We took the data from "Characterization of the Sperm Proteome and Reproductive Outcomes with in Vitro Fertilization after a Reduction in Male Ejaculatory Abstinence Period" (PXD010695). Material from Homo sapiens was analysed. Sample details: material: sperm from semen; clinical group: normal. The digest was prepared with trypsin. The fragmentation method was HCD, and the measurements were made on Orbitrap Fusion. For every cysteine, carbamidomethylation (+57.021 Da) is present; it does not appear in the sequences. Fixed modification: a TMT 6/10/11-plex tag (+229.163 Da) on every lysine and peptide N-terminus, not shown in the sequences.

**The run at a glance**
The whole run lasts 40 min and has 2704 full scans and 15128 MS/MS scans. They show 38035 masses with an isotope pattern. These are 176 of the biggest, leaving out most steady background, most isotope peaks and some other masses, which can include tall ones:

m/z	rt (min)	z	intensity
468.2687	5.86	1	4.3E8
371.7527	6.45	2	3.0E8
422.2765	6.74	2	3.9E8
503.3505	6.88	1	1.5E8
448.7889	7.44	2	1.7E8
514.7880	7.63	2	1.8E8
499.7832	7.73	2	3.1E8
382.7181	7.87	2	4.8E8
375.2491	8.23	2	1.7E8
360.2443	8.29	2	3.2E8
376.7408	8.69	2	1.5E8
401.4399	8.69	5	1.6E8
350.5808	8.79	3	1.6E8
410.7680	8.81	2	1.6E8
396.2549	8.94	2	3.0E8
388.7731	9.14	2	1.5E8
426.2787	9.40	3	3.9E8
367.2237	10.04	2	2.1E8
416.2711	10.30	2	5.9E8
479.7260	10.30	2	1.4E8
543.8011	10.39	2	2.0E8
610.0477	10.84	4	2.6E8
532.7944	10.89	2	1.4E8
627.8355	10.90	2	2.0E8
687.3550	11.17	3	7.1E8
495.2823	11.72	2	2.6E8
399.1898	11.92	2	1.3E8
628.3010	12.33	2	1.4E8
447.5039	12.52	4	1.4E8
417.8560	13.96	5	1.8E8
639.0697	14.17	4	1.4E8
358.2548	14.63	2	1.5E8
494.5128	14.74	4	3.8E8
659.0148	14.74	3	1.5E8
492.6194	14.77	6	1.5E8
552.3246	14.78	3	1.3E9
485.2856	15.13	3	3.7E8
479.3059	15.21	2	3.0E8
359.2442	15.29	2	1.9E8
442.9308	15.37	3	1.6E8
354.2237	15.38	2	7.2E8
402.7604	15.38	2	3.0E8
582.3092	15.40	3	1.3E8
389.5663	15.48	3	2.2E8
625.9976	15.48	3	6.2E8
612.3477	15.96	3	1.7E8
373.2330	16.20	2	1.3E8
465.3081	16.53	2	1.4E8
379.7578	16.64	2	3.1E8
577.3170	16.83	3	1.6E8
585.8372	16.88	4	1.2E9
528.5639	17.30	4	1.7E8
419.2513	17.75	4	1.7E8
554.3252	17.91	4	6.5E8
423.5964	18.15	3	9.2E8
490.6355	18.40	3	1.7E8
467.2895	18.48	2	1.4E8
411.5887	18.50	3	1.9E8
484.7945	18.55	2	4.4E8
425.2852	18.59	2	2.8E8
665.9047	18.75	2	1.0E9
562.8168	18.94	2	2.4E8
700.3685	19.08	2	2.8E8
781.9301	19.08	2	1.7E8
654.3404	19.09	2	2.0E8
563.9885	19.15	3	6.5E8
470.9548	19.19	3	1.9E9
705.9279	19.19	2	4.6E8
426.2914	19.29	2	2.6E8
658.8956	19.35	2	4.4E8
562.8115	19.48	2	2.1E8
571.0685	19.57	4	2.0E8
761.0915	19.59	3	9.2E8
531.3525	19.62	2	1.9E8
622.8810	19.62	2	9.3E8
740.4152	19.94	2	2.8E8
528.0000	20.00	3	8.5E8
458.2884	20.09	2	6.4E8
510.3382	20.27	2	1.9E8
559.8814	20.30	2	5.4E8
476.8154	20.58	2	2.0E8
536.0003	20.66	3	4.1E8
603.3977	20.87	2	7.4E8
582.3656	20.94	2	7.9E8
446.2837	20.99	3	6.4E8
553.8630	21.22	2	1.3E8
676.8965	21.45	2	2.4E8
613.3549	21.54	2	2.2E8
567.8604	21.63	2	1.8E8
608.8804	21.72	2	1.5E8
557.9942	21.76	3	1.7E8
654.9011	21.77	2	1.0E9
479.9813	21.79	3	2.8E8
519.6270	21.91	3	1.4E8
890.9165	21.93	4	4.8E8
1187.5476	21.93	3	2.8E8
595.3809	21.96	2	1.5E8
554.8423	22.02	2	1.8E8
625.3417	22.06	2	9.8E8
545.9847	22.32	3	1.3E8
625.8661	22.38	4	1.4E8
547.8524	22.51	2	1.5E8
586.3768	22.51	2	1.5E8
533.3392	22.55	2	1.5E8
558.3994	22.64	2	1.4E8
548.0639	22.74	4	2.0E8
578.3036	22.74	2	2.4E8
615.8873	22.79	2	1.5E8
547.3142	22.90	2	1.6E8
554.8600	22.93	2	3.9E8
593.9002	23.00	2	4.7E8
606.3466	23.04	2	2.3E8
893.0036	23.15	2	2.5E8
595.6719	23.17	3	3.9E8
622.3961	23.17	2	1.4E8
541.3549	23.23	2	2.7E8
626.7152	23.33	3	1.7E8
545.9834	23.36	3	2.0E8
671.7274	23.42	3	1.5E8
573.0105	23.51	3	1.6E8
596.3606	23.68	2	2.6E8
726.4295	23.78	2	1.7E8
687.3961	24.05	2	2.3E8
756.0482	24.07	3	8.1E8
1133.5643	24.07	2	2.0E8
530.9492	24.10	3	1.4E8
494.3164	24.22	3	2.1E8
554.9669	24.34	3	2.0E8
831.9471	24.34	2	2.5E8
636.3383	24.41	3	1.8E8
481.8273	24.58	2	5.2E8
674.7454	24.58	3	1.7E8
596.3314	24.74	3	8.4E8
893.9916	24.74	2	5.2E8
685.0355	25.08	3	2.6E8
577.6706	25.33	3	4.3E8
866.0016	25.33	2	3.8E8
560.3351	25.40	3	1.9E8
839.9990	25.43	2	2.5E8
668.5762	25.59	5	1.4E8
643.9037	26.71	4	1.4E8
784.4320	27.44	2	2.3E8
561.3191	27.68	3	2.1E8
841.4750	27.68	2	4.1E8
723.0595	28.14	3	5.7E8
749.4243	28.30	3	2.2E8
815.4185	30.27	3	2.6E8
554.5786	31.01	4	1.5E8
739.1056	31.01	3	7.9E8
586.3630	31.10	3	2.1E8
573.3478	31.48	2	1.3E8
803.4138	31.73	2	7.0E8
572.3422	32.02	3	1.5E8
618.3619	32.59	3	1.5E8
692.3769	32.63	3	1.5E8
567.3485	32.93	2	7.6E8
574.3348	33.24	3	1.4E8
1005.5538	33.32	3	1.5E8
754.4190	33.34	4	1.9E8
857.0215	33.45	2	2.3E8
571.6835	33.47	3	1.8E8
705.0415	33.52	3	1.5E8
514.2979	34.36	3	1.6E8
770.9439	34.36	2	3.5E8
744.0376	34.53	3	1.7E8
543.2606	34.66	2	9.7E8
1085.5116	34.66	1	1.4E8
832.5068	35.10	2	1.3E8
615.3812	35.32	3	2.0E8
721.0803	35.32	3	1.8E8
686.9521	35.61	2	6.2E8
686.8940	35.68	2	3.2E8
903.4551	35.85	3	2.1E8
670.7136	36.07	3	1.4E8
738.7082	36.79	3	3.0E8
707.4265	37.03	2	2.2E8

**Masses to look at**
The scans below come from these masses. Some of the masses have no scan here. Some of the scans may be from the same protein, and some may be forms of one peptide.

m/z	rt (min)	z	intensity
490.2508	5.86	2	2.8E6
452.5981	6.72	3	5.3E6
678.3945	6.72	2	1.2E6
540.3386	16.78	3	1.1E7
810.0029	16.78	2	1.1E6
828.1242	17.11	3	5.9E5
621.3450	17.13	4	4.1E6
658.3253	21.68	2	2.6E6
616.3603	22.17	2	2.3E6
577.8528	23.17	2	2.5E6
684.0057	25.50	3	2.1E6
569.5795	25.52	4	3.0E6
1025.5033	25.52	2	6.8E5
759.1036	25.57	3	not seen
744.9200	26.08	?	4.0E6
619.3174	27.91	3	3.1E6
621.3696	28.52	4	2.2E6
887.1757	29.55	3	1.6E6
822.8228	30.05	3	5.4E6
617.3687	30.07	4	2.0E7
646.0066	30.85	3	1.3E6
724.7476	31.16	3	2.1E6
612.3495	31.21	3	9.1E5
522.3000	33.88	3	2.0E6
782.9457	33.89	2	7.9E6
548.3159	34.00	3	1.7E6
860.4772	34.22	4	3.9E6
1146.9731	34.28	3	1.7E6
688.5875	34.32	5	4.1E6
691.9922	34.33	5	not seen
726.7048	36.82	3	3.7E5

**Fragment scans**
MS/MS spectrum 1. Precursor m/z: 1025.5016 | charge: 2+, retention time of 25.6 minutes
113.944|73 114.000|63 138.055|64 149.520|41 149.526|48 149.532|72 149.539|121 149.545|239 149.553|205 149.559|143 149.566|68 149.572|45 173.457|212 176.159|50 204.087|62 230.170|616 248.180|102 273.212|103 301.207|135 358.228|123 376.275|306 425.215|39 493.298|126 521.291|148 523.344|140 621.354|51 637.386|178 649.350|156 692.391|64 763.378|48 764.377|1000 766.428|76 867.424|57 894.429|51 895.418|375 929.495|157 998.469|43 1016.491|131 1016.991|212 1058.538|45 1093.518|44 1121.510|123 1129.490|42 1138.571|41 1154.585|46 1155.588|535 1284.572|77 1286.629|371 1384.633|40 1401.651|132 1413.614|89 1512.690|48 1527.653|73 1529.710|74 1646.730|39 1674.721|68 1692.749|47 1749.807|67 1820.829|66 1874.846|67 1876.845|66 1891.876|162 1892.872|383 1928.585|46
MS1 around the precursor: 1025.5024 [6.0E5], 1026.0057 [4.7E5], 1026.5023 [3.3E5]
Assignments: y1 +K (376.275) | y2 +F (523.344) | y3 +N (637.386) | y4 +E (766.428) | y5 +Y (929.495) | y6 +E (1058.538) | y7 +P (1155.588) | y8 +M (1286.629) | y9 +D (1401.651) | y10 +Q (1529.710) | y12 +GY (1749.807) | b1 +A (301.207) | b2 +G (358.228) | b3 +Y (521.291) | b4 +Q (649.350) | b5 +D (764.377) | b6 +M (895.418) | b8 +PE (1121.510) | b9 +Y (1284.572) | b10 +E (1413.614) | b11 +N (1527.653) | b12 +F (1674.721) | y9-NH3 (1384.633) | y10-NH3 (1512.690) | a1 (273.212) | a3 (493.298) | a4 (621.354) | a6 (867.424) | a8 (1093.518) | a12 (1646.730) | parent-H2O++ (1016.491) | parent-NH3++ (1016.991) | intact tag (230.170)
Leading candidate: AGYQDMPEYENFK 0.99
Source protein: Protein transport protein Sec23B (SEC23B, Q15437)

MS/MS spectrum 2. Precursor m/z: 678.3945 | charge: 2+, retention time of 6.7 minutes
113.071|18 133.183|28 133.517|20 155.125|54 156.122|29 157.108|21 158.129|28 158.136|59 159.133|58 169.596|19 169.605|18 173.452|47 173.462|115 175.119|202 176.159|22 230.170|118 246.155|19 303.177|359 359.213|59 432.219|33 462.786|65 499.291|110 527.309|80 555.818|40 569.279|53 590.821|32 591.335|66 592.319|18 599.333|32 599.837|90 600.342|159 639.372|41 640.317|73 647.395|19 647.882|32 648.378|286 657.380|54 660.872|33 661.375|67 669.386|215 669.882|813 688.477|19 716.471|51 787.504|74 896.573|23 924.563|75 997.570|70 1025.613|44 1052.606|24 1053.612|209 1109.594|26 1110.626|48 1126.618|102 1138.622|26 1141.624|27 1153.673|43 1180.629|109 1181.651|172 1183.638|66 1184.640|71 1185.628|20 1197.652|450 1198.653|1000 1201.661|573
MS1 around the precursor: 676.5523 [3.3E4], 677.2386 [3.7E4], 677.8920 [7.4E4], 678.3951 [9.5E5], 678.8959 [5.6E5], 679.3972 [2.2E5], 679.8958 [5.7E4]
Assignments: y1 +R (175.119) | y2 +A (246.155) | y3 +G (303.177) | y4 +E (432.219) | y5 +H (569.279) | y6 +A (640.317) | y7 +K (997.570) | y7++ (499.291) | b1 +E (359.213) | b2 +K (716.471) | b3 +A (787.504) | b4 +H (924.563) | b4++ (462.786) | b5 +E (1053.612) | b5++ (527.309) | b6 +G (1110.626) | b6++ (555.818) | b7 +A (1181.651) | b7++ (591.335) | y1-H2O (157.108) | a2 (688.477) | a4 (896.573) | a5 (1025.613) | a7 (1153.673) | parent-H2O++ (669.386) | parent-NH3++ (669.882) | intact tag (230.170)
Leading candidate: EKAHEGAR 0.99
Source protein: Coronin-1B (CORO1B, Q9BR76) (or a close relative)

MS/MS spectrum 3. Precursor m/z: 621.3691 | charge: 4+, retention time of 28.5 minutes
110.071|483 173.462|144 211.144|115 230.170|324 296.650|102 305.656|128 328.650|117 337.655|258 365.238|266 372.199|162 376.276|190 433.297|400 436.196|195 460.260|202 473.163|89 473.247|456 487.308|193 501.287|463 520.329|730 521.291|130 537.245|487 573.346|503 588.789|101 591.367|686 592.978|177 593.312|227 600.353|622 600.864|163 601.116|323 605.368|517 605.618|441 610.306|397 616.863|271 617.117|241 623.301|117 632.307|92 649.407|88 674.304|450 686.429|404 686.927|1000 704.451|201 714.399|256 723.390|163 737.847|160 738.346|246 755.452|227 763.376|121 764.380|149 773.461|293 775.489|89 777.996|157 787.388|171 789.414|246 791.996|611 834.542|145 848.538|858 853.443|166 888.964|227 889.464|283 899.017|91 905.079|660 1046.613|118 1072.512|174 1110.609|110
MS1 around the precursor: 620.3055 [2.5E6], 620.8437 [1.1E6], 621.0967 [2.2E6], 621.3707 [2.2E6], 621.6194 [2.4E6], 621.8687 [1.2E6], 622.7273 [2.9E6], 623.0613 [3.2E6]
Assignments: y4 (436.196) | y5 +T (537.245) | y6 +H (674.304) | y6++ (337.655) | y7 +L (787.388) | y10 +PLL (1110.609) | y14++ (899.017) | b2 +TE (460.260) | b3 +I (573.346) | b4 +L (686.429) | b5 +S (773.461) | b8++ +LEK (686.927) | b10++ +PL (791.996) | b11++ +L (848.538) | b12++ +L (905.079) | b13+++ +H (649.407) | y4-CH4SO (372.199) | y5-CH4SO (473.247) | y6-CH4SO (610.306) | y6-CH4SO++ (305.656) | y6-H2O++ (328.650) | y7-CH4SO (723.390) | y10-CH4SO (1046.613) | b5-H2O (755.452) | parent-CH4SO++++ (605.368) | parent-H2O++++ (616.863) | parent-NH3++++ (617.117) | internal PL (211.144) | internal EK (487.308) | immonium H (110.071) | intact tag (230.170) | parent-CH4SO++++ M+1 (605.618)
Leading candidate: TEILSLEKPLLLHTGM(+15.99)GR 0.99
Source protein: NIF3-like protein 1 (NIF3L1, Q9GZT8)

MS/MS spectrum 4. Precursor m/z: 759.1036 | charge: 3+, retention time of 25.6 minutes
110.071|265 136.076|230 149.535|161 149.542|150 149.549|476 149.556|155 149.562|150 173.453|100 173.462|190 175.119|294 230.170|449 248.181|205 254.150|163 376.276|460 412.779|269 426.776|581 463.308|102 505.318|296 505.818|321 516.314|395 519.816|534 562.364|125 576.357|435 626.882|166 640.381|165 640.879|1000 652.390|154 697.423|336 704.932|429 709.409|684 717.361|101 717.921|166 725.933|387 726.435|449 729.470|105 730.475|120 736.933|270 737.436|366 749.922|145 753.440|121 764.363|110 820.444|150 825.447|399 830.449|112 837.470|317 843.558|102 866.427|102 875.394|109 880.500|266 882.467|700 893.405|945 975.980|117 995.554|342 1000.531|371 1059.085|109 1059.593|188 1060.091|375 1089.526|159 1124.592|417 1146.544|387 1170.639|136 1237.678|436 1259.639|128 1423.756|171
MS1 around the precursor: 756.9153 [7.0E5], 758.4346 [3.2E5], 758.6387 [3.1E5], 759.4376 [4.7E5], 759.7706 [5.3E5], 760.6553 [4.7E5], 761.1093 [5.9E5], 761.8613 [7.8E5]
Assignments: y1 +R (175.119) | y4 +LVE (516.314) | y7 +PPD (825.447) | y8 +G (882.467) | y9 +I (995.554) | y10 +E (1124.592) | y11 +L (1237.678) | y12 +W (1423.756) | b3++ +KQH (426.776) | b4++ +W (519.816) | b5++ +L (576.357) | b6++ +E (640.879) | b7++ +I (697.423) | b8++ +G (725.933) | b11++ +PPD (880.500) | immonium H (110.071) | intact tag (230.170) | b8++ M+1 (726.435)
Leading candidate: KQHWLEIGPPDLVER 0.99
Source protein: Cilia- and flagella-associated protein 95 (CFAP95, Q5VTT2)

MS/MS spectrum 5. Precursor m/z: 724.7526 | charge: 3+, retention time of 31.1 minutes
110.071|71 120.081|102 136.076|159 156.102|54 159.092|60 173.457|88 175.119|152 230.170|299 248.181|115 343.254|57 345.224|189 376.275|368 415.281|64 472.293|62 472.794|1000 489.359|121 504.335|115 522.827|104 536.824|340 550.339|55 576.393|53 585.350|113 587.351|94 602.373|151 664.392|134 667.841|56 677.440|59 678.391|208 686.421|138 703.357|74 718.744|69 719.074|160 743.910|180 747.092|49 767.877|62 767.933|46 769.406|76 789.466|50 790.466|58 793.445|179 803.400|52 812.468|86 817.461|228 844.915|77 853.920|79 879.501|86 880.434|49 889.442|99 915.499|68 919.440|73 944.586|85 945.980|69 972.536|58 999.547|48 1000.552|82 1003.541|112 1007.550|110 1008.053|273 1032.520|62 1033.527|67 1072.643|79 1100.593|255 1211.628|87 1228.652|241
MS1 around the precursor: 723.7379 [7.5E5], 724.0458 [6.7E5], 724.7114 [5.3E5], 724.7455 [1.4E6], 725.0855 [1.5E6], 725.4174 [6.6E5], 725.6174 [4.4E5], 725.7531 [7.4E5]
Assignments: y1 +R (175.119) | y3 +GI (345.224) | y5 +IE (587.351) | y6 +V (686.421) | y7 +M (817.461) | y8 +W (1003.541) | y9 +P (1100.593) | y10 +Q (1228.652) | y13++ +KED (915.499) | b1 +L (343.254) | b3++ +KE (415.281) | b4 +D (944.586) | b4++ (472.794) | b5 +Q (1072.643) | b5++ (536.824) | b6++ +P (585.350) | b7++ +W (678.391) | b8++ +M (743.910) | b9++ +V (793.445) | y10-NH3 (1211.628) | parent-H2O+++ (718.744) | parent-NH3+++ (719.074) | immonium W (159.092) | intact tag (230.170)
Leading candidate: LKEDQPWMVIEGIR 0.90
Source protein: Fibronectin type III and SPRY domain-containing protein 1 (FSD1, Q9BTV5)

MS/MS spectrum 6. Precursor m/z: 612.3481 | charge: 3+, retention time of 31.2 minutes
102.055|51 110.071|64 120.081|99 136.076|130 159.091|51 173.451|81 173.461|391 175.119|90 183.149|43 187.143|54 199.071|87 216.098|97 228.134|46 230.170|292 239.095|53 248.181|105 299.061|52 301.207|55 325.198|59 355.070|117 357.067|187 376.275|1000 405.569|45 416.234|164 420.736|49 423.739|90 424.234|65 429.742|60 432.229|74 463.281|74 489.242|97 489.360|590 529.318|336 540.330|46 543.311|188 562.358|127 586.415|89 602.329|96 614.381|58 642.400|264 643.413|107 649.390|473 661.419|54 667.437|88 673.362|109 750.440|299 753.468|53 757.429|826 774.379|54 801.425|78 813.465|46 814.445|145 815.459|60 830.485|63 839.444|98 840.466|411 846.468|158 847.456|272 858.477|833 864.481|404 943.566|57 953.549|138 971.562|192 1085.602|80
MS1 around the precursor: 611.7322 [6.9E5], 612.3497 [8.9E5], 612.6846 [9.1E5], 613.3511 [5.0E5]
Assignments: y1 +K (376.275) | y2 +I (489.360) | y3 +C (649.390) | y3++ (325.198) | y4 +T (750.440) | y5 +N (864.481) | b1 +A (301.207) | b2 +D (416.234) | b3 +L (529.318) | b4 +L (642.400) | b5 +D (757.429) | b6 +T (858.477) | b7 +I (971.562) | b8 +N (1085.602) | y5-H2O (846.468) | y5-NH3 (847.456) | y5-H2O++ (423.739) | y5-NH3++ (424.234) | b6-H2O (840.466) | b7-H2O (953.549) | a6 (830.485) | a7 (943.566) | internal NT (216.098) | internal IN (228.134) | intact tag (230.170)
Leading candidate: ADLLDTINTCIK 0.99
Source protein: High affinity cAMP-specific and IBMX-insensitive 3',5'-cyclic phosphodiesterase 8B (PDE8B, O95263)

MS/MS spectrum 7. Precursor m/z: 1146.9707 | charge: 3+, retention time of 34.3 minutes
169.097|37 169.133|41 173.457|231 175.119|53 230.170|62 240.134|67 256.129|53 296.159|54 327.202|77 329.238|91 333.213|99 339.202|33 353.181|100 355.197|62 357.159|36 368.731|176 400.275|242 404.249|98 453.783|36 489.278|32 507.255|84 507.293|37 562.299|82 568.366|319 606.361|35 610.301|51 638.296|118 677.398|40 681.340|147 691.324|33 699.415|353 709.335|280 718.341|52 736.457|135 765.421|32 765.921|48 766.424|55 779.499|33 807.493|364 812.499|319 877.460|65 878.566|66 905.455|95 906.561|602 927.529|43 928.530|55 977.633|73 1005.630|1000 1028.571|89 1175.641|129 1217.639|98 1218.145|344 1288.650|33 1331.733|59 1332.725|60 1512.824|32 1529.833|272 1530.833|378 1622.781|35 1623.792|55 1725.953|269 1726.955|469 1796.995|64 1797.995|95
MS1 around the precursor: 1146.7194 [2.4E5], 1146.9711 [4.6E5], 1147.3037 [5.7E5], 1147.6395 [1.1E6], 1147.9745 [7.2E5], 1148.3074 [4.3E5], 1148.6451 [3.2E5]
Assignments: y1 +R (175.119) | y4 +SNI (489.278) | y6 +PI (699.415) | y7 +I (812.499) | y8 +D (927.529) | y9 +T (1028.571) | y10 +F (1175.641) | y12 +GV (1331.733) | y14 +PT (1529.833) | y14++ (765.421) | y16 +PV (1725.953) | y17 +A (1796.995) | y24++ (1217.639) | b1 +V (329.238) | b2 +A (400.275) | b4 +PA (568.366) | b6 +PA (736.457) | b7 +A (807.493) | b8 +V (906.561) | b9 +V (1005.630) | a7 (779.499) | a8 (878.566) | a9 (977.633) | internal AP (169.097) | internal APA (240.134) | internal PTG (256.129) | internal PPT (296.159) | internal PAAV (339.202) | internal PPTG (353.181) | internal VPTG (355.197) | internal PGMA (357.159) | internal PPTGPG (507.255) | internal PAPAAV (507.293) | intact tag (230.170) | y14++ M+1 (765.921) | y14++ M+2 (766.424) | y14 M+1 (1530.833) | y16 M+1 (1726.955) | y17 M+1 (1797.995)
Leading candidate: VAPAPAAVVPPTGPGMAPVPTGVFTDIPISNIR 0.99
Source protein: Dihydrolipoyllysine-residue acetyltransferase component of pyruvate dehydrogenase complex, mitochondrial (DLAT, P10515)

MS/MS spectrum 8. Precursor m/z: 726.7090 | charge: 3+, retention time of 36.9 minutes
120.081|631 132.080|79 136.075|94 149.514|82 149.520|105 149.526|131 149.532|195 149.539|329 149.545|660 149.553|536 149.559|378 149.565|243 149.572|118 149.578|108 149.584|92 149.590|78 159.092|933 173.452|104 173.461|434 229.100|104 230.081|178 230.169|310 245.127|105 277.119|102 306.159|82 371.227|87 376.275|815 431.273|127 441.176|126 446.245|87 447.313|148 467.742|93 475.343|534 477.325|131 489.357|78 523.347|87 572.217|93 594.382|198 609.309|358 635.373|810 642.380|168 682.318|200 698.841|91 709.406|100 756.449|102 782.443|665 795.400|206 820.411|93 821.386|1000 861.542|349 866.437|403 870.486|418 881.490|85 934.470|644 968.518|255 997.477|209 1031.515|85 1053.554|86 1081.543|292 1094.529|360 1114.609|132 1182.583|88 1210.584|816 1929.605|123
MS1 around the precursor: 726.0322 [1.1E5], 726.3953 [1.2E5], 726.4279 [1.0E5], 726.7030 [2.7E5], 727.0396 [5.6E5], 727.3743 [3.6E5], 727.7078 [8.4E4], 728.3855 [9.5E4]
Assignments: y1 +K (376.275) | y2 +V (475.343) | y3 +C (635.373) | y4 +F (782.443) | y5 +W (968.518) | b2 +SE (446.245) | b3 +Y (609.309) | b5 +PD (821.386) | b6 +L (934.470) | b7 +F (1081.543) | b8 +E (1210.584) | a8 (1182.583) | internal FE (277.119) | immonium F (120.081) | immonium Y (136.075) | immonium W (159.092) | intact tag (230.169)
Leading candidate: SEYPDLFEWFCVK 0.90
Source protein: Protein disulfide isomerase CRELD2 (CRELD2, Q6UXH1)

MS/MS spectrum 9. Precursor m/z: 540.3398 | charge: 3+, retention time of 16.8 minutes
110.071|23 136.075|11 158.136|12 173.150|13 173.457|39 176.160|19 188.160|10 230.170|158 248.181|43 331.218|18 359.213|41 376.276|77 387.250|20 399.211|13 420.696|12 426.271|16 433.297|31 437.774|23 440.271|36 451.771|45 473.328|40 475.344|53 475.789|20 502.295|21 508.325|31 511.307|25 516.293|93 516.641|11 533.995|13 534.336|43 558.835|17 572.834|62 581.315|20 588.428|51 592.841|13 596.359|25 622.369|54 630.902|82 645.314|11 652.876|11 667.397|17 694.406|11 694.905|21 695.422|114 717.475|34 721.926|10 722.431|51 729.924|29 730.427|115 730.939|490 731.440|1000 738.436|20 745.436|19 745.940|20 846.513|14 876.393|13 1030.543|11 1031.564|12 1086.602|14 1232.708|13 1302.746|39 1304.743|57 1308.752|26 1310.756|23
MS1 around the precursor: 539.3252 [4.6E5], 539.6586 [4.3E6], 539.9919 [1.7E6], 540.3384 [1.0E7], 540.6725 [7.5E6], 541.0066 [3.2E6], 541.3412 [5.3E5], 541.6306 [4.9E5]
Assignments: y1 +K (376.276) | y2 +V (475.344) | y3 +I (588.428) | y4 +E (717.475) | y5 +E (846.513) | y7++ +GK (630.902) | b1 +E (359.213) | b3++ +GK (387.250) | b4++ +E (451.771) | b5++ +E (516.293) | b6++ +I (572.834) | b7++ +V (622.369) | a1 (331.218) | parent-H2O+++ (534.336) | intact tag (230.170)
Leading candidate: EGKEEIVK 0.99
Source protein: Acetoacetyl-CoA synthetase (AACS, Q86V21)

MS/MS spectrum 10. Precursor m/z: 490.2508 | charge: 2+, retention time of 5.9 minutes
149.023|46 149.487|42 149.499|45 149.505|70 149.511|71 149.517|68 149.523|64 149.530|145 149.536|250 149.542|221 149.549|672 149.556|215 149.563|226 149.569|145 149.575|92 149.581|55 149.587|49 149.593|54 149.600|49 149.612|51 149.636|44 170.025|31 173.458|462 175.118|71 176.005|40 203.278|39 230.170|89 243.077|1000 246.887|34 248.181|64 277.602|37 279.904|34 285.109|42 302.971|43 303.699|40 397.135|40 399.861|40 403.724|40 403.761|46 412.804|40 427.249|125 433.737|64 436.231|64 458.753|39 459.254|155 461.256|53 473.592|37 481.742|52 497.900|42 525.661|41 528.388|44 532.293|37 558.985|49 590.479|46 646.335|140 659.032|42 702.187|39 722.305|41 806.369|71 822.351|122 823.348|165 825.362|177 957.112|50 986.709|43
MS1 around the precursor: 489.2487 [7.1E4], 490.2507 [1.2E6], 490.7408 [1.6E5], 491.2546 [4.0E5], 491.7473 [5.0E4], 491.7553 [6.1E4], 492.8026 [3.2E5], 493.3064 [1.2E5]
Assignments: -
Leading candidate: unidentified

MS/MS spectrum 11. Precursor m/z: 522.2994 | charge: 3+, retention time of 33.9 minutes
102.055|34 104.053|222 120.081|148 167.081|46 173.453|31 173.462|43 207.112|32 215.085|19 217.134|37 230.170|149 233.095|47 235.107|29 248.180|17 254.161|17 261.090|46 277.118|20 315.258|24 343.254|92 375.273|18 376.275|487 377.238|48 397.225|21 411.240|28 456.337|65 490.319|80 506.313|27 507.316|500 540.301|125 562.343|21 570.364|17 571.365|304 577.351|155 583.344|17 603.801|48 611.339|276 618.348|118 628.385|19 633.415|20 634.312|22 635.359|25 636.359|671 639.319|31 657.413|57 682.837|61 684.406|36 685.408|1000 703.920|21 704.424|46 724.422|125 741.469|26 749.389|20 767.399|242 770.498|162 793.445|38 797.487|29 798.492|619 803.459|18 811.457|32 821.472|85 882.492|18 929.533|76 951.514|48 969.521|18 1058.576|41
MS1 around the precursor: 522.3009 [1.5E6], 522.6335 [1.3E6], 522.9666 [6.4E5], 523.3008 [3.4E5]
Assignments: y1 +K (376.275) | y2 +M (507.316) | y2++ (254.161) | y3 +E (636.359) | y4 +M (767.399) | b1 +I (343.254) | b2 +L (456.337) | b3 +D (571.365) | b4 +N (685.408) | b5 +L (798.492) | b6 +M (929.533) | b7 +E (1058.576) | y3-H2O (618.348) | y4-H2O (749.389) | a1 (315.258) | a4 (657.413) | a5 (770.498) | internal ME-CO (233.095) | internal ME (261.090) | immonium E (102.055) | immonium M (104.053) | intact tag (230.170)
Leading candidate: ILDNLMEMK 0.99
Source protein: Sec1 family domain-containing protein 1 (SCFD1, Q8WVM8)

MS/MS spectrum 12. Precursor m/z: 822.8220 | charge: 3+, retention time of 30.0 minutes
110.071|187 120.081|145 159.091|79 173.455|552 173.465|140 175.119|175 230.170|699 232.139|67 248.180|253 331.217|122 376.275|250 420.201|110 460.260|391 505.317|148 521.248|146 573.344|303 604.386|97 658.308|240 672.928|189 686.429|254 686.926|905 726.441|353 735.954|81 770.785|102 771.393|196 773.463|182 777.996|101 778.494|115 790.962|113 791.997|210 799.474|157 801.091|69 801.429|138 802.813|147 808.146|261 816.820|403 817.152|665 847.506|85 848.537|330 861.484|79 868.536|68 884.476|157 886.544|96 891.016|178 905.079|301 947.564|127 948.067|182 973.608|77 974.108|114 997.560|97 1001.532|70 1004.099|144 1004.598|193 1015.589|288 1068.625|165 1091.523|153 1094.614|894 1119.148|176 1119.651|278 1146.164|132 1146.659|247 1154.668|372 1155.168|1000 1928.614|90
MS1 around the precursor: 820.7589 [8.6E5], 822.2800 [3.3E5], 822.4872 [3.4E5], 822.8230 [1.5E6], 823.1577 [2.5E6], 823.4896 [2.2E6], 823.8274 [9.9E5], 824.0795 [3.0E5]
Relative to scan 3, this peptide measures about 16.00 Da lighter. Shared peaks include scan 3's b2, b3, b4, b5, b8++, b10++, b11++ and b12++. Moved by the same mass: scan 3's y4 to 420.201, y5 to 521.248, y6 to 658.308, y7 to 771.393, y10 to 1094.614.
Assignments: y1 +R (175.119) | y2 +G (232.139) | y4 +GM (420.201) | y5 +T (521.248) | y6 +H (658.308) | y7 +L (771.393) | y8 +L (884.476) | y9 +L (997.560) | y10 +P (1094.614) | y11++ +K (726.441) | y12++ +E (790.962) | y13++ +L (847.506) | y14++ +S (891.016) | y15++ +L (947.564) | y16++ +I (1004.099) | y17++ +E (1068.625) | b1 +T (331.217) | b2 +E (460.260) | b3 +I (573.344) | b4 +L (686.429) | b5 +S (773.463) | b6 +L (886.544) | b7 +E (1015.589) | b8++ +K (686.926) | b10++ +PL (791.997) | b11++ +L (848.537) | b12++ +L (905.079) | b13++ +H (973.608) | b6-H2O (868.536) | parent-H2O+++ (816.820) | parent-NH3+++ (817.152) | immonium H (110.071) | intact tag (230.170) | y15++ M+1 (948.067) | b13++ M+1 (974.108) | y16++ M+1 (1004.598)
Leading candidate: TEILSLEKPLLLHTGMGR 0.99
Source protein: NIF3-like protein 1 (NIF3L1, Q9GZT8)

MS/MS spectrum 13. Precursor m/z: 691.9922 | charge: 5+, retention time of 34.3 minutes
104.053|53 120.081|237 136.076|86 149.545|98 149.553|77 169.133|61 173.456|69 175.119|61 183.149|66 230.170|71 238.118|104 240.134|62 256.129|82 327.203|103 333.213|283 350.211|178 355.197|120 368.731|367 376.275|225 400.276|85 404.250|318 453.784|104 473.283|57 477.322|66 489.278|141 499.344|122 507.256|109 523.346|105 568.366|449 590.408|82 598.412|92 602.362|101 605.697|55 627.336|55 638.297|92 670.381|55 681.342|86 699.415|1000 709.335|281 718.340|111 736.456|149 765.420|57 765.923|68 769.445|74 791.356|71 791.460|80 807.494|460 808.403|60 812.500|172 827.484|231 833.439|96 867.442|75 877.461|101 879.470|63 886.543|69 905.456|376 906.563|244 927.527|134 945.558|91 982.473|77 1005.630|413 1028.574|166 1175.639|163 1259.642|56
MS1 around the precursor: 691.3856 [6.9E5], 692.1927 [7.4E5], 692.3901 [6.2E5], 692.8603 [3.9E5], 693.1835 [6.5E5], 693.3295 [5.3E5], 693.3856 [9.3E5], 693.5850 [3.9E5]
Assignments: y1 +R (175.119) | y4 +SNI (489.278) | y5 +I (602.362) | y6 +P (699.415) | y6++ (350.211) | y7 +I (812.500) | y8 +D (927.527) | y9 +T (1028.574) | y10 +F (1175.639) | y14++ (765.420) | b2 +VA (400.276) | b4 +PA (568.366) | b6 +PA (736.456) | b7 +A (807.494) | b8 +V (906.563) | b9 +V (1005.630) | internal PTG-H2O (238.118) | internal APA (240.134) | internal PTG (256.129) | internal VPTG (355.197) | internal PPTGPG (507.256) | immonium M (104.053) | immonium F (120.081) | intact tag (230.170) | y14++ M+1 (765.923)
Leading candidate: VAPAPAAVVPPTGPGM(+15.99)APVPTGVFTDIPISNIR via the M+1 peak 0.55; or VAPAPAAVVPPTGP(+15.99)GMAPVPTGVFTDIPISNIR via the M+1 peak 0.25; or another sequence or form 0.20
The site of the modification is ambiguous.
Source protein: Dihydrolipoyllysine-residue acetyltransferase component of pyruvate dehydrogenase complex, mitochondrial (DLAT, P10515)

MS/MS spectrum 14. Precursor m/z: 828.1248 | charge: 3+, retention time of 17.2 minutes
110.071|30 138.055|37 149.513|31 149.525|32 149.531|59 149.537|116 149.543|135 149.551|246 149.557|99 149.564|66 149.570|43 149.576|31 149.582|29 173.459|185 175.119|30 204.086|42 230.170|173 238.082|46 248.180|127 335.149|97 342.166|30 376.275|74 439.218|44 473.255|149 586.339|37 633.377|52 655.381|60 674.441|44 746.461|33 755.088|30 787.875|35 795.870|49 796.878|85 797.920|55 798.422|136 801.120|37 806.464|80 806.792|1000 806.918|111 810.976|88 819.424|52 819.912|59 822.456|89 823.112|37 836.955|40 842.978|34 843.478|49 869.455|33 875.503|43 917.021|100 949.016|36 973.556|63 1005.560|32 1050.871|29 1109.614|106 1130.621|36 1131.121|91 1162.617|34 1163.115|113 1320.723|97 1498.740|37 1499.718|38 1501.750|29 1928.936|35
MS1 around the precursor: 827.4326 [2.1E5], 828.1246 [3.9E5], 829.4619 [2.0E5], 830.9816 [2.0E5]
Assignments: y1 +K (376.275) | y3 +QE (633.377) | y4 +I (746.461) | y5 +E (875.503) | y7 +PH (1109.614) | y10++ +AM(+15.99)K (842.978) | y12++ +PD (949.016) | y13++ +L (1005.560) | b2 +QD (473.255) | b3 +L (586.339) | b5 +PD (798.422) | b6 +A (869.455) | y10-CH4SO++ (810.976) | y12-CH4SO++ (917.021) | y13-CH4SO++ (973.556) | parent-CH4SO+++ (806.792) | parent-NH3+++ (822.456) | immonium H (110.071) | intact tag (230.170) | y10++ M+1 (843.478)
Leading candidate: QDLPDAM(+15.99)KPHEIQEK 0.99
Source protein: ADP-ribosylation factor 6 (ARF6, P62330)

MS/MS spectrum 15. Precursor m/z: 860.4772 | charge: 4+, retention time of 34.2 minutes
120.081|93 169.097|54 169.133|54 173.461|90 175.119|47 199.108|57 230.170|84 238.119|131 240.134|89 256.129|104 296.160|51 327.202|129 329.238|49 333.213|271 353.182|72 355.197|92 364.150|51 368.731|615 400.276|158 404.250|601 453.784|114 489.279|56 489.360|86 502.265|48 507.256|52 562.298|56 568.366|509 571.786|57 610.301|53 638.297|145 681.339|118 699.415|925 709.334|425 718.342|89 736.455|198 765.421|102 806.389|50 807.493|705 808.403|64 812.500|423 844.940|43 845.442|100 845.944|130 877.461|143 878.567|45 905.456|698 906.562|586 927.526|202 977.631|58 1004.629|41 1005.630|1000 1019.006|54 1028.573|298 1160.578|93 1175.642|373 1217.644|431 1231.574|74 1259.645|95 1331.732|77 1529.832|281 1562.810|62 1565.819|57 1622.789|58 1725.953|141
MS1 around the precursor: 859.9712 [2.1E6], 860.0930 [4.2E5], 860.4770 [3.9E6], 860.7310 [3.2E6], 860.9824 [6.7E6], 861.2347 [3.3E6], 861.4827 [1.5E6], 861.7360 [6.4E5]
Same neutral mass as scan 7, at another charge and at about the same time. Shared peaks include scan 7's y8, y9, y10, y12, y14, y14++, y16 and y24++.
Assignments: y1 +R (175.119) | y4 +SNI (489.279) | y6 +PI (699.415) | y7 +I (812.500) | y8 +D (927.526) | y9 +T (1028.573) | y10 +F (1175.642) | y12 +GV (1331.732) | y14 +PT (1529.832) | y14++ (765.421) | y16 +PV (1725.953) | y24++ (1217.644) | b1 +V (329.238) | b2 +A (400.276) | b4 +PA (568.366) | b6 +PA (736.455) | b7 +A (807.493) | b8 +V (906.562) | b9 +V (1005.630) | a8 (878.567) | a9 (977.631) | internal AP (169.097) | internal PT (199.108) | internal PTG-H2O (238.119) | internal APA (240.134) | internal PTG (256.129) | internal PPT (296.160) | internal PPTG (353.182) | internal VPTG (355.197) | internal FTD (364.150) | internal PTGVF (502.265) | internal PPTGPG (507.256) | immonium F (120.081) | intact tag (230.170)
Leading candidate: VAPAPAAVVPPTGPGMAPVPTGVFTDIPISNIR 0.90
Source protein: Dihydrolipoyllysine-residue acetyltransferase component of pyruvate dehydrogenase complex, mitochondrial (DLAT, P10515)

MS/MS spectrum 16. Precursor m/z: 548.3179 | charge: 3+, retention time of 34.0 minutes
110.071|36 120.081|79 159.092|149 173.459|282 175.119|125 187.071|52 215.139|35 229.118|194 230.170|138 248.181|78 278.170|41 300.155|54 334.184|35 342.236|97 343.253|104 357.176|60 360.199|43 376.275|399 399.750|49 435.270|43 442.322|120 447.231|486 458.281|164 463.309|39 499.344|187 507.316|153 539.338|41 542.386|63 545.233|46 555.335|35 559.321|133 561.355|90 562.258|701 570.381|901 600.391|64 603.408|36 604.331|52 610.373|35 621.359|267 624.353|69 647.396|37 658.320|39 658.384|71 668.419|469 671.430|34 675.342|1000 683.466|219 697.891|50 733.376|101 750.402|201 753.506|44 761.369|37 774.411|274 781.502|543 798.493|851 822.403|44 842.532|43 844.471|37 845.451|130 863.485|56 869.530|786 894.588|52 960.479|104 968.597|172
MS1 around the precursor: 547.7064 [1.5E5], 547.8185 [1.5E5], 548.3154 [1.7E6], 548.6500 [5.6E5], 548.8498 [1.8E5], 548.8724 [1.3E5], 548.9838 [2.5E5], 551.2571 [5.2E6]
Assignments: y1 +R (175.119) | y3 +NA (360.199) | y4 +S (447.231) | y5 +D (562.258) | y6 +L (675.342) | y7 +V (774.411) | y8 +A (845.451) | y9 +D (960.479) | b1 +L (343.253) | b2 +V (442.322) | b3 +G (499.344) | b4 +A (570.381) | b5 +L (683.466) | b6 +D (798.493) | b7 +A (869.530) | b8 +V (968.597) | y5-NH3 (545.233) | y6-NH3 (658.320) | a4 (542.386) | internal DA (187.071) | internal LD (229.118) | internal ALD (300.155) | internal GALD (357.176) | intact tag (230.170)
Leading candidate: LVGALDAVLDSNAR 0.99
Source protein: TBC1 domain family member 8 (TBC1D8, O95759)

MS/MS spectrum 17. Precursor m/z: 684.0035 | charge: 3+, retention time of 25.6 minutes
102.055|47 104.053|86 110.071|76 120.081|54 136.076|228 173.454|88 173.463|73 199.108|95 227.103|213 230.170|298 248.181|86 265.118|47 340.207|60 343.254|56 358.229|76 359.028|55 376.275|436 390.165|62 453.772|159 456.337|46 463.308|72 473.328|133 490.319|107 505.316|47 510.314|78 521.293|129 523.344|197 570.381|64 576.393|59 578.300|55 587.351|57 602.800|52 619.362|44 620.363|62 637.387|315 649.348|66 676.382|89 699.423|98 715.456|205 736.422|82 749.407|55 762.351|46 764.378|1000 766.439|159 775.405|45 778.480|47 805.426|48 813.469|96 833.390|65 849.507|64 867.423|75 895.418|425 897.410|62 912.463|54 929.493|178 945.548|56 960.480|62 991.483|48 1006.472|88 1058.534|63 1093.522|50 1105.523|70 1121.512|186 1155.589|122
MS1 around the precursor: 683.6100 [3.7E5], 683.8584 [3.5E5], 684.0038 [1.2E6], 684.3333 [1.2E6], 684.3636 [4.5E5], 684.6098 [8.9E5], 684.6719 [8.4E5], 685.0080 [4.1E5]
The same neutral mass as scan 1, at another charge and at about the same time. Shared peaks include scan 1's b6, b8, y1, y2, y3, y5, y6 and y7.
Assignments: y1 +K (376.275) | y2 +F (523.344) | y3 +N (637.387) | y5 +YE (929.493) | y6 +E (1058.534) | y7 +P (1155.589) | y7++ (578.300) | b2 +AG (358.229) | b3 +Y (521.293) | b4 +Q (649.348) | b5 +D (764.378) | b6 +M (895.418) | b8 +PE (1121.512) | y3-NH3 (620.363) | y4-NH3 (749.407) | y5-NH3 (912.463) | a6 (867.423) | a8 (1093.522) | internal PE-CO (199.108) | internal PE (227.103) | internal PEY (390.165) | immonium E (102.055) | immonium M (104.053) | immonium F (120.081) | immonium Y (136.076) | intact tag (230.170)
Leading candidate: AGYQDMPEYENFK 0.99
Source protein: Protein transport protein Sec23B (SEC23B, Q15437)

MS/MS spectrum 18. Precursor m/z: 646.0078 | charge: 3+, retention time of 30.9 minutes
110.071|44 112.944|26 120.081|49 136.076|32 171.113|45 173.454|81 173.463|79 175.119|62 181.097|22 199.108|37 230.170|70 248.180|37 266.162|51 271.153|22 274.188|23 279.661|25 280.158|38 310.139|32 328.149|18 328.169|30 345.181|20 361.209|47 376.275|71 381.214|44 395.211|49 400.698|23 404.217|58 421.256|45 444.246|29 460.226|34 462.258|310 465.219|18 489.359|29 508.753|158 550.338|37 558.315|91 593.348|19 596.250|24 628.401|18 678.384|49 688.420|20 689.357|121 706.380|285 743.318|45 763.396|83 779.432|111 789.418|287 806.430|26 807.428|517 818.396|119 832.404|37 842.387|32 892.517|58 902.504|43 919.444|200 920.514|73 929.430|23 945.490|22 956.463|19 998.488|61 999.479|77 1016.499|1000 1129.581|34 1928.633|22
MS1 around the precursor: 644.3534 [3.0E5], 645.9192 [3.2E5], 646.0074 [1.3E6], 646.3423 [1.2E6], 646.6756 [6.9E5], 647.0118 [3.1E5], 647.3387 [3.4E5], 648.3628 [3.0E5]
Assignments: y1 +R (175.119) | y2 +V (274.188) | y3 +F (421.256) | y4 +H (558.315) | y4++ (279.661) | y5 +M (689.357) | y5++ (345.181) | y6 +E (818.396) | y7 +T (919.444) | y7++ (460.226) | y8 +P (1016.499) | y8++ (508.753) | y9 +I (1129.581) | b1 +M (361.209) | b2 +T (462.258) | b4 +PF (706.380) | b5 +T (807.428) | b6 +I (920.514) | y6-H2O++ (400.698) | y8-H2O (998.488) | y8-NH3 (999.479) | b2-H2O (444.246) | b5-H2O (789.418) | b6-H2O (902.504) | a4 (678.384) | a5 (779.432) | a6 (892.517) | internal TP-CO (171.113) | internal TP-H2O (181.097) | internal TP (199.108) | internal PTE-H2O (310.139) | internal PTE (328.149) | internal PTEMH (596.250) | internal PTEMHF (743.318) | immonium H (110.071) | immonium F (120.081) | intact tag (230.170)
Leading candidate: MTPFTIPTEMHFVR 0.99
Source protein: Androglobin (ADGB, Q8N7X0)

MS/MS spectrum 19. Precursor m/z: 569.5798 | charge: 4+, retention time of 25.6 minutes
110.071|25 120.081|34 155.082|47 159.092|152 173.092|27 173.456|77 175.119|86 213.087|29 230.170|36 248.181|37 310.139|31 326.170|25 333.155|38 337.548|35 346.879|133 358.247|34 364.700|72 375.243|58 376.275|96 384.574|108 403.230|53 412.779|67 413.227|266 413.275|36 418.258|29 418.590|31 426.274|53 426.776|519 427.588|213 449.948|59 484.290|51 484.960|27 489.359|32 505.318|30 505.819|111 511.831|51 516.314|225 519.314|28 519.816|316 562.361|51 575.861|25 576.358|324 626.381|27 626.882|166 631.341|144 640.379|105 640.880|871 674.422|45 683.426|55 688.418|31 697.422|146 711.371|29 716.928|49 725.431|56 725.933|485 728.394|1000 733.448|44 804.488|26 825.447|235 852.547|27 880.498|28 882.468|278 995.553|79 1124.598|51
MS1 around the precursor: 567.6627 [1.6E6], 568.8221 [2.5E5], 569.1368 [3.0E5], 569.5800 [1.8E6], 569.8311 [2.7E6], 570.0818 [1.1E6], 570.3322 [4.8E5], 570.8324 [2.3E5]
The same neutral mass as scan 4, at another charge and at about the same time. Recurring here: that scan's b8++, b11++, y1, y4, y7, y8, y9 and y10.
Assignments: y1 +R (175.119) | y3 +VE (403.230) | y4 +L (516.314) | y5 +D (631.341) | y6 +P (728.394) | y6++ (364.700) | y7 +P (825.447) | y7++ (413.227) | y8 +G (882.468) | y9 +I (995.553) | y10 +E (1124.598) | b2++ +KQ (358.247) | b3 +H (852.547) | b3++ (426.776) | b4++ +W (519.816) | b4+++ (346.879) | b5++ +L (576.358) | b5+++ (384.574) | b6++ +E (640.880) | b6+++ (427.588) | b7++ +I (697.422) | b8++ +G (725.933) | b8+++ (484.290) | b11++ +PPD (880.498) | y6-NH3 (711.371) | b7-H2O++ (688.418) | b8-H2O++ (716.928) | internal GP (155.082) | internal PD (213.087) | internal PPD (310.139) | internal PDL (326.170) | immonium H (110.071) | immonium W (159.092) | intact tag (230.170)
Leading candidate: KQHWLEIGPPDLVER 0.99
Source protein: Cilia- and flagella-associated protein 95 (CFAP95, Q5VTT2)

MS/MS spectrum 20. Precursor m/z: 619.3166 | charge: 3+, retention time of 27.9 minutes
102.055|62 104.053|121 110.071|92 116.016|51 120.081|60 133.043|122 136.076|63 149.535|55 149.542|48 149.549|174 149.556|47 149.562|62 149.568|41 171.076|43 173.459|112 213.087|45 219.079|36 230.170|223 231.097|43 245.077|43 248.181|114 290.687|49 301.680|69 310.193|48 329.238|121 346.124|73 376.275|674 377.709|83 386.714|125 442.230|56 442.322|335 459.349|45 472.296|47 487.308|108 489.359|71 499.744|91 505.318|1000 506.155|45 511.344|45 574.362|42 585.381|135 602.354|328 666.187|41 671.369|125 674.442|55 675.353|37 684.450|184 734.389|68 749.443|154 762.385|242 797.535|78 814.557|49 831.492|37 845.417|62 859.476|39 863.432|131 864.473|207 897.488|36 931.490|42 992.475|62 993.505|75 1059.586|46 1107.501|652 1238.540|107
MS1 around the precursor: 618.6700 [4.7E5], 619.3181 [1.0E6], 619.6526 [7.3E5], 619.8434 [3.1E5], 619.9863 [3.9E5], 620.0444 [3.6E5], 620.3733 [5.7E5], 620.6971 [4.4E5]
Assignments: y1 +K (376.275) | y2 +E (505.318) | y4 +ML (749.443) | y5 +D (864.473) | y6 +E (993.505) | b1 +V (329.238) | b2 +I (442.322) | b3 +C (602.354) | b4 +C (762.385) | b5 +T (863.432) | b6 +E (992.475) | b7 +D (1107.501) | b8 +M (1238.540) | y2-H2O (487.308) | b5-H2O (845.417) | a3 (574.362) | a4 (734.389) | internal TE-H2O (213.087) | internal TE (231.097) | internal ED (245.077) | internal TED (346.124) | internal CTED (506.155) | immonium E (102.055) | immonium M (104.053) | immonium C(cam) (133.043) | intact tag (230.170)
Leading candidate: VICCTEDMLEK 0.99
Source protein: Methylthioribose-1-phosphate isomerase (MRI1, Q9BV20)

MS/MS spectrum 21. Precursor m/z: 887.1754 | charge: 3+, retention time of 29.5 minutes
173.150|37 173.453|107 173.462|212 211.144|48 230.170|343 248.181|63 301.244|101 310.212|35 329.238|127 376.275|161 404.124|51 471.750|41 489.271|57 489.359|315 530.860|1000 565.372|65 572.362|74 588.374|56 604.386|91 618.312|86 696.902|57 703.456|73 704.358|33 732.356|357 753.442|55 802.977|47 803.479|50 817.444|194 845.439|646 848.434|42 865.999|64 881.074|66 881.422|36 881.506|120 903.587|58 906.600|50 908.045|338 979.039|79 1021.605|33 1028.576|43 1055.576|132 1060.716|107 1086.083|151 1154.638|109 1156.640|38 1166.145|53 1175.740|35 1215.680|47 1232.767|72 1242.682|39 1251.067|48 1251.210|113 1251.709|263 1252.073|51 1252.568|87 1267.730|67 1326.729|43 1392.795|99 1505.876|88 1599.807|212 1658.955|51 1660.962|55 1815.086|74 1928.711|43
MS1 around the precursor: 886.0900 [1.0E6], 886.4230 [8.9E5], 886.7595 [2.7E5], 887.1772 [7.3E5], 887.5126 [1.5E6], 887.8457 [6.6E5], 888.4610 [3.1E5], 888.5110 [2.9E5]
Assignments: y1 +K (376.275) | y2 +I (489.359) | y3 +D (604.386) | y4 +V (703.456) | y5 +K (1060.716) | y5++ (530.860) | y6 +N(+0.98) (1175.740) | y6++ (588.374) | y7 +G (1232.767) | y8 +C (1392.795) | y8++ (696.902) | y9 +L (1505.876) | y9++ (753.442) | y10++ +V (802.977) | y12 +PI (1815.086) | y12++ (908.045) | y14++ +NI (1021.605) | y16++ +CE (1166.145) | b1 +V (329.238) | b2 +C (489.271) | b3 +E (618.312) | b4 +N (732.356) | b5 +I (845.439) | b7 +PI (1055.576) | b8 +V (1154.638) | b9 +L (1267.730) | b12 +CGN(+0.98) (1599.807) | b13++ +K (979.039) | b14++ +V (1028.576) | b15++ +D (1086.083) | a1 (301.244) | a4 (704.358) | a5 (817.444) | parent-NH3+++ (881.506) | internal IP (211.144) | internal PIV (310.212) | internal CEN (404.124) | internal N(+0.98)KV (572.362) | intact tag (230.170) | y10++ M+1 (803.479)
Leading candidate: VCENIPIVLCGN(+0.98)KVDIK 0.99
Source protein: GTP-binding nuclear protein Ran (RAN, P62826)

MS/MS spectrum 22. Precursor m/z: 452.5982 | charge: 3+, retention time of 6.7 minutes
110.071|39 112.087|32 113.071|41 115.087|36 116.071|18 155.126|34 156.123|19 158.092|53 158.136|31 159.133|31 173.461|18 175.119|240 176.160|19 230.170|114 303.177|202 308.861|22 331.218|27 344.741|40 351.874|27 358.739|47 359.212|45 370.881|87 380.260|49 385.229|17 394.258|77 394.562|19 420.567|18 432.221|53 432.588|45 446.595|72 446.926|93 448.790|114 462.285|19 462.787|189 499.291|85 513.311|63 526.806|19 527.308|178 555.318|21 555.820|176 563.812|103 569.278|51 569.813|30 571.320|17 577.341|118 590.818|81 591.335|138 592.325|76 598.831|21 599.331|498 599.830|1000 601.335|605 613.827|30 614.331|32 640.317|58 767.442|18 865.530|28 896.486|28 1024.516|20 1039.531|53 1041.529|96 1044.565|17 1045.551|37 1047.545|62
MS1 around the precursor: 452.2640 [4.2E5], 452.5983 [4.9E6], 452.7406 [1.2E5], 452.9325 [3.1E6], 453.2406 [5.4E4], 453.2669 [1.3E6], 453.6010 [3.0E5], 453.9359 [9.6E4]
Same neutral mass as scan 2, at another charge and at about the same time. Recurring here: scan 2's b6++, b7++, y1, y3, y4, y5, y6 and y7++.
Assignments: y1 +R (175.119) | y3 +GA (303.177) | y4 +E (432.221) | y5 +H (569.278) | y6 +A (640.317) | y7++ +K (499.291) | b1 +E (359.212) | b2++ +K (358.739) | b3++ +A (394.258) | b4++ +H (462.787) | b5++ +E (527.308) | b6++ +G (555.820) | b7++ +A (591.335) | y1-NH3 (158.092) | a1 (331.218) | parent-H2O+++ (446.595) | parent-NH3+++ (446.926) | immonium H (110.071) | immonium R-NH3 (112.087) | intact tag (230.170)
Leading candidate: EKAHEGAR 0.99
Source protein: Coronin-1B (CORO1B, Q9BR76) (or a close relative)

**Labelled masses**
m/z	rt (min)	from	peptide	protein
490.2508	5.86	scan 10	unassigned	-
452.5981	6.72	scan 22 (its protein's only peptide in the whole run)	EKAHEGAR	CORO1B (or a close relative) (rests on one peptide)
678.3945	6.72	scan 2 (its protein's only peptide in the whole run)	EKAHEGAR	CORO1B (or a close relative) (rests on one peptide)
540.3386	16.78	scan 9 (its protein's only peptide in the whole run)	EGKEEIVK	AACS (rests on one peptide)
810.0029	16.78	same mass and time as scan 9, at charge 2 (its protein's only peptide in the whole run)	EGKEEIVK	AACS (rests on one peptide)
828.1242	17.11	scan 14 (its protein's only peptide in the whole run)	QDLPDAM(+15.99)KPHEIQEK	ARF6 (rests on one peptide)
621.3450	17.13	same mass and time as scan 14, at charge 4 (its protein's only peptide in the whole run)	QDLPDAM(+15.99)KPHEIQEK	ARF6 (rests on one peptide)
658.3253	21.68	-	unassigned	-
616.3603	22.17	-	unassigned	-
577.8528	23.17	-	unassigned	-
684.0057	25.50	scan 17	AGYQDMPEYENFK	SEC23B
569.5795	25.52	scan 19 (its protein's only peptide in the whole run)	KQHWLEIGPPDLVER	CFAP95 (rests on one peptide)
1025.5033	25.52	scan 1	AGYQDMPEYENFK	SEC23B
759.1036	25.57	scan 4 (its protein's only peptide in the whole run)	KQHWLEIGPPDLVER	CFAP95 (rests on one peptide)
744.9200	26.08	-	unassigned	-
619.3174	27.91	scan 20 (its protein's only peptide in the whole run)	VICCTEDMLEK	MRI1 (rests on one peptide)
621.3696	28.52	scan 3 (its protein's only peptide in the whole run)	TEILSLEKPLLLHTGM(+15.99)GR	NIF3L1 (rests on one peptide)
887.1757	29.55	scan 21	VCENIPIVLCGN(+0.98)KVDIK	RAN
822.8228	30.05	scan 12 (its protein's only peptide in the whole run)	TEILSLEKPLLLHTGMGR	NIF3L1 (rests on one peptide)
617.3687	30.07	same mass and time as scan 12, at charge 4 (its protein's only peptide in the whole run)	TEILSLEKPLLLHTGMGR	NIF3L1 (rests on one peptide)
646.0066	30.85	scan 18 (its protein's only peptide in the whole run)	MTPFTIPTEMHFVR	ADGB (rests on one peptide)
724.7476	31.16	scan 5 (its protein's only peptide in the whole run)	LKEDQPWMVIEGIR	FSD1 (rests on one peptide)
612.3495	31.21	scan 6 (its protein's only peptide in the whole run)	ADLLDTINTCIK	PDE8B (rests on one peptide)
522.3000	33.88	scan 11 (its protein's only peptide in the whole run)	ILDNLMEMK	SCFD1 (rests on one peptide)
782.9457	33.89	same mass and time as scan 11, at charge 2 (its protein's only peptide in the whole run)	ILDNLMEMK	SCFD1 (rests on one peptide)
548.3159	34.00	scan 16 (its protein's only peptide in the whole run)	LVGALDAVLDSNAR	TBC1D8 (rests on one peptide)
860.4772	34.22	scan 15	VAPAPAAVVPPTGPGMAPVPTGVFTDIPISNIR	DLAT
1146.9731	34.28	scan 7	VAPAPAAVVPPTGPGMAPVPTGVFTDIPISNIR	DLAT
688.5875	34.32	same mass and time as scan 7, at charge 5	VAPAPAAVVPPTGPGMAPVPTGVFTDIPISNIR	DLAT
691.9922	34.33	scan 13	VAPAPAAVVPPTGPGM(+15.99)APVPTGVFTDIPISNIR via the M+1 peak (site uncertain)	DLAT
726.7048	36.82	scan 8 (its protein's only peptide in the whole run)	SEYPDLFEWFCVK	CRELD2 (rests on one peptide)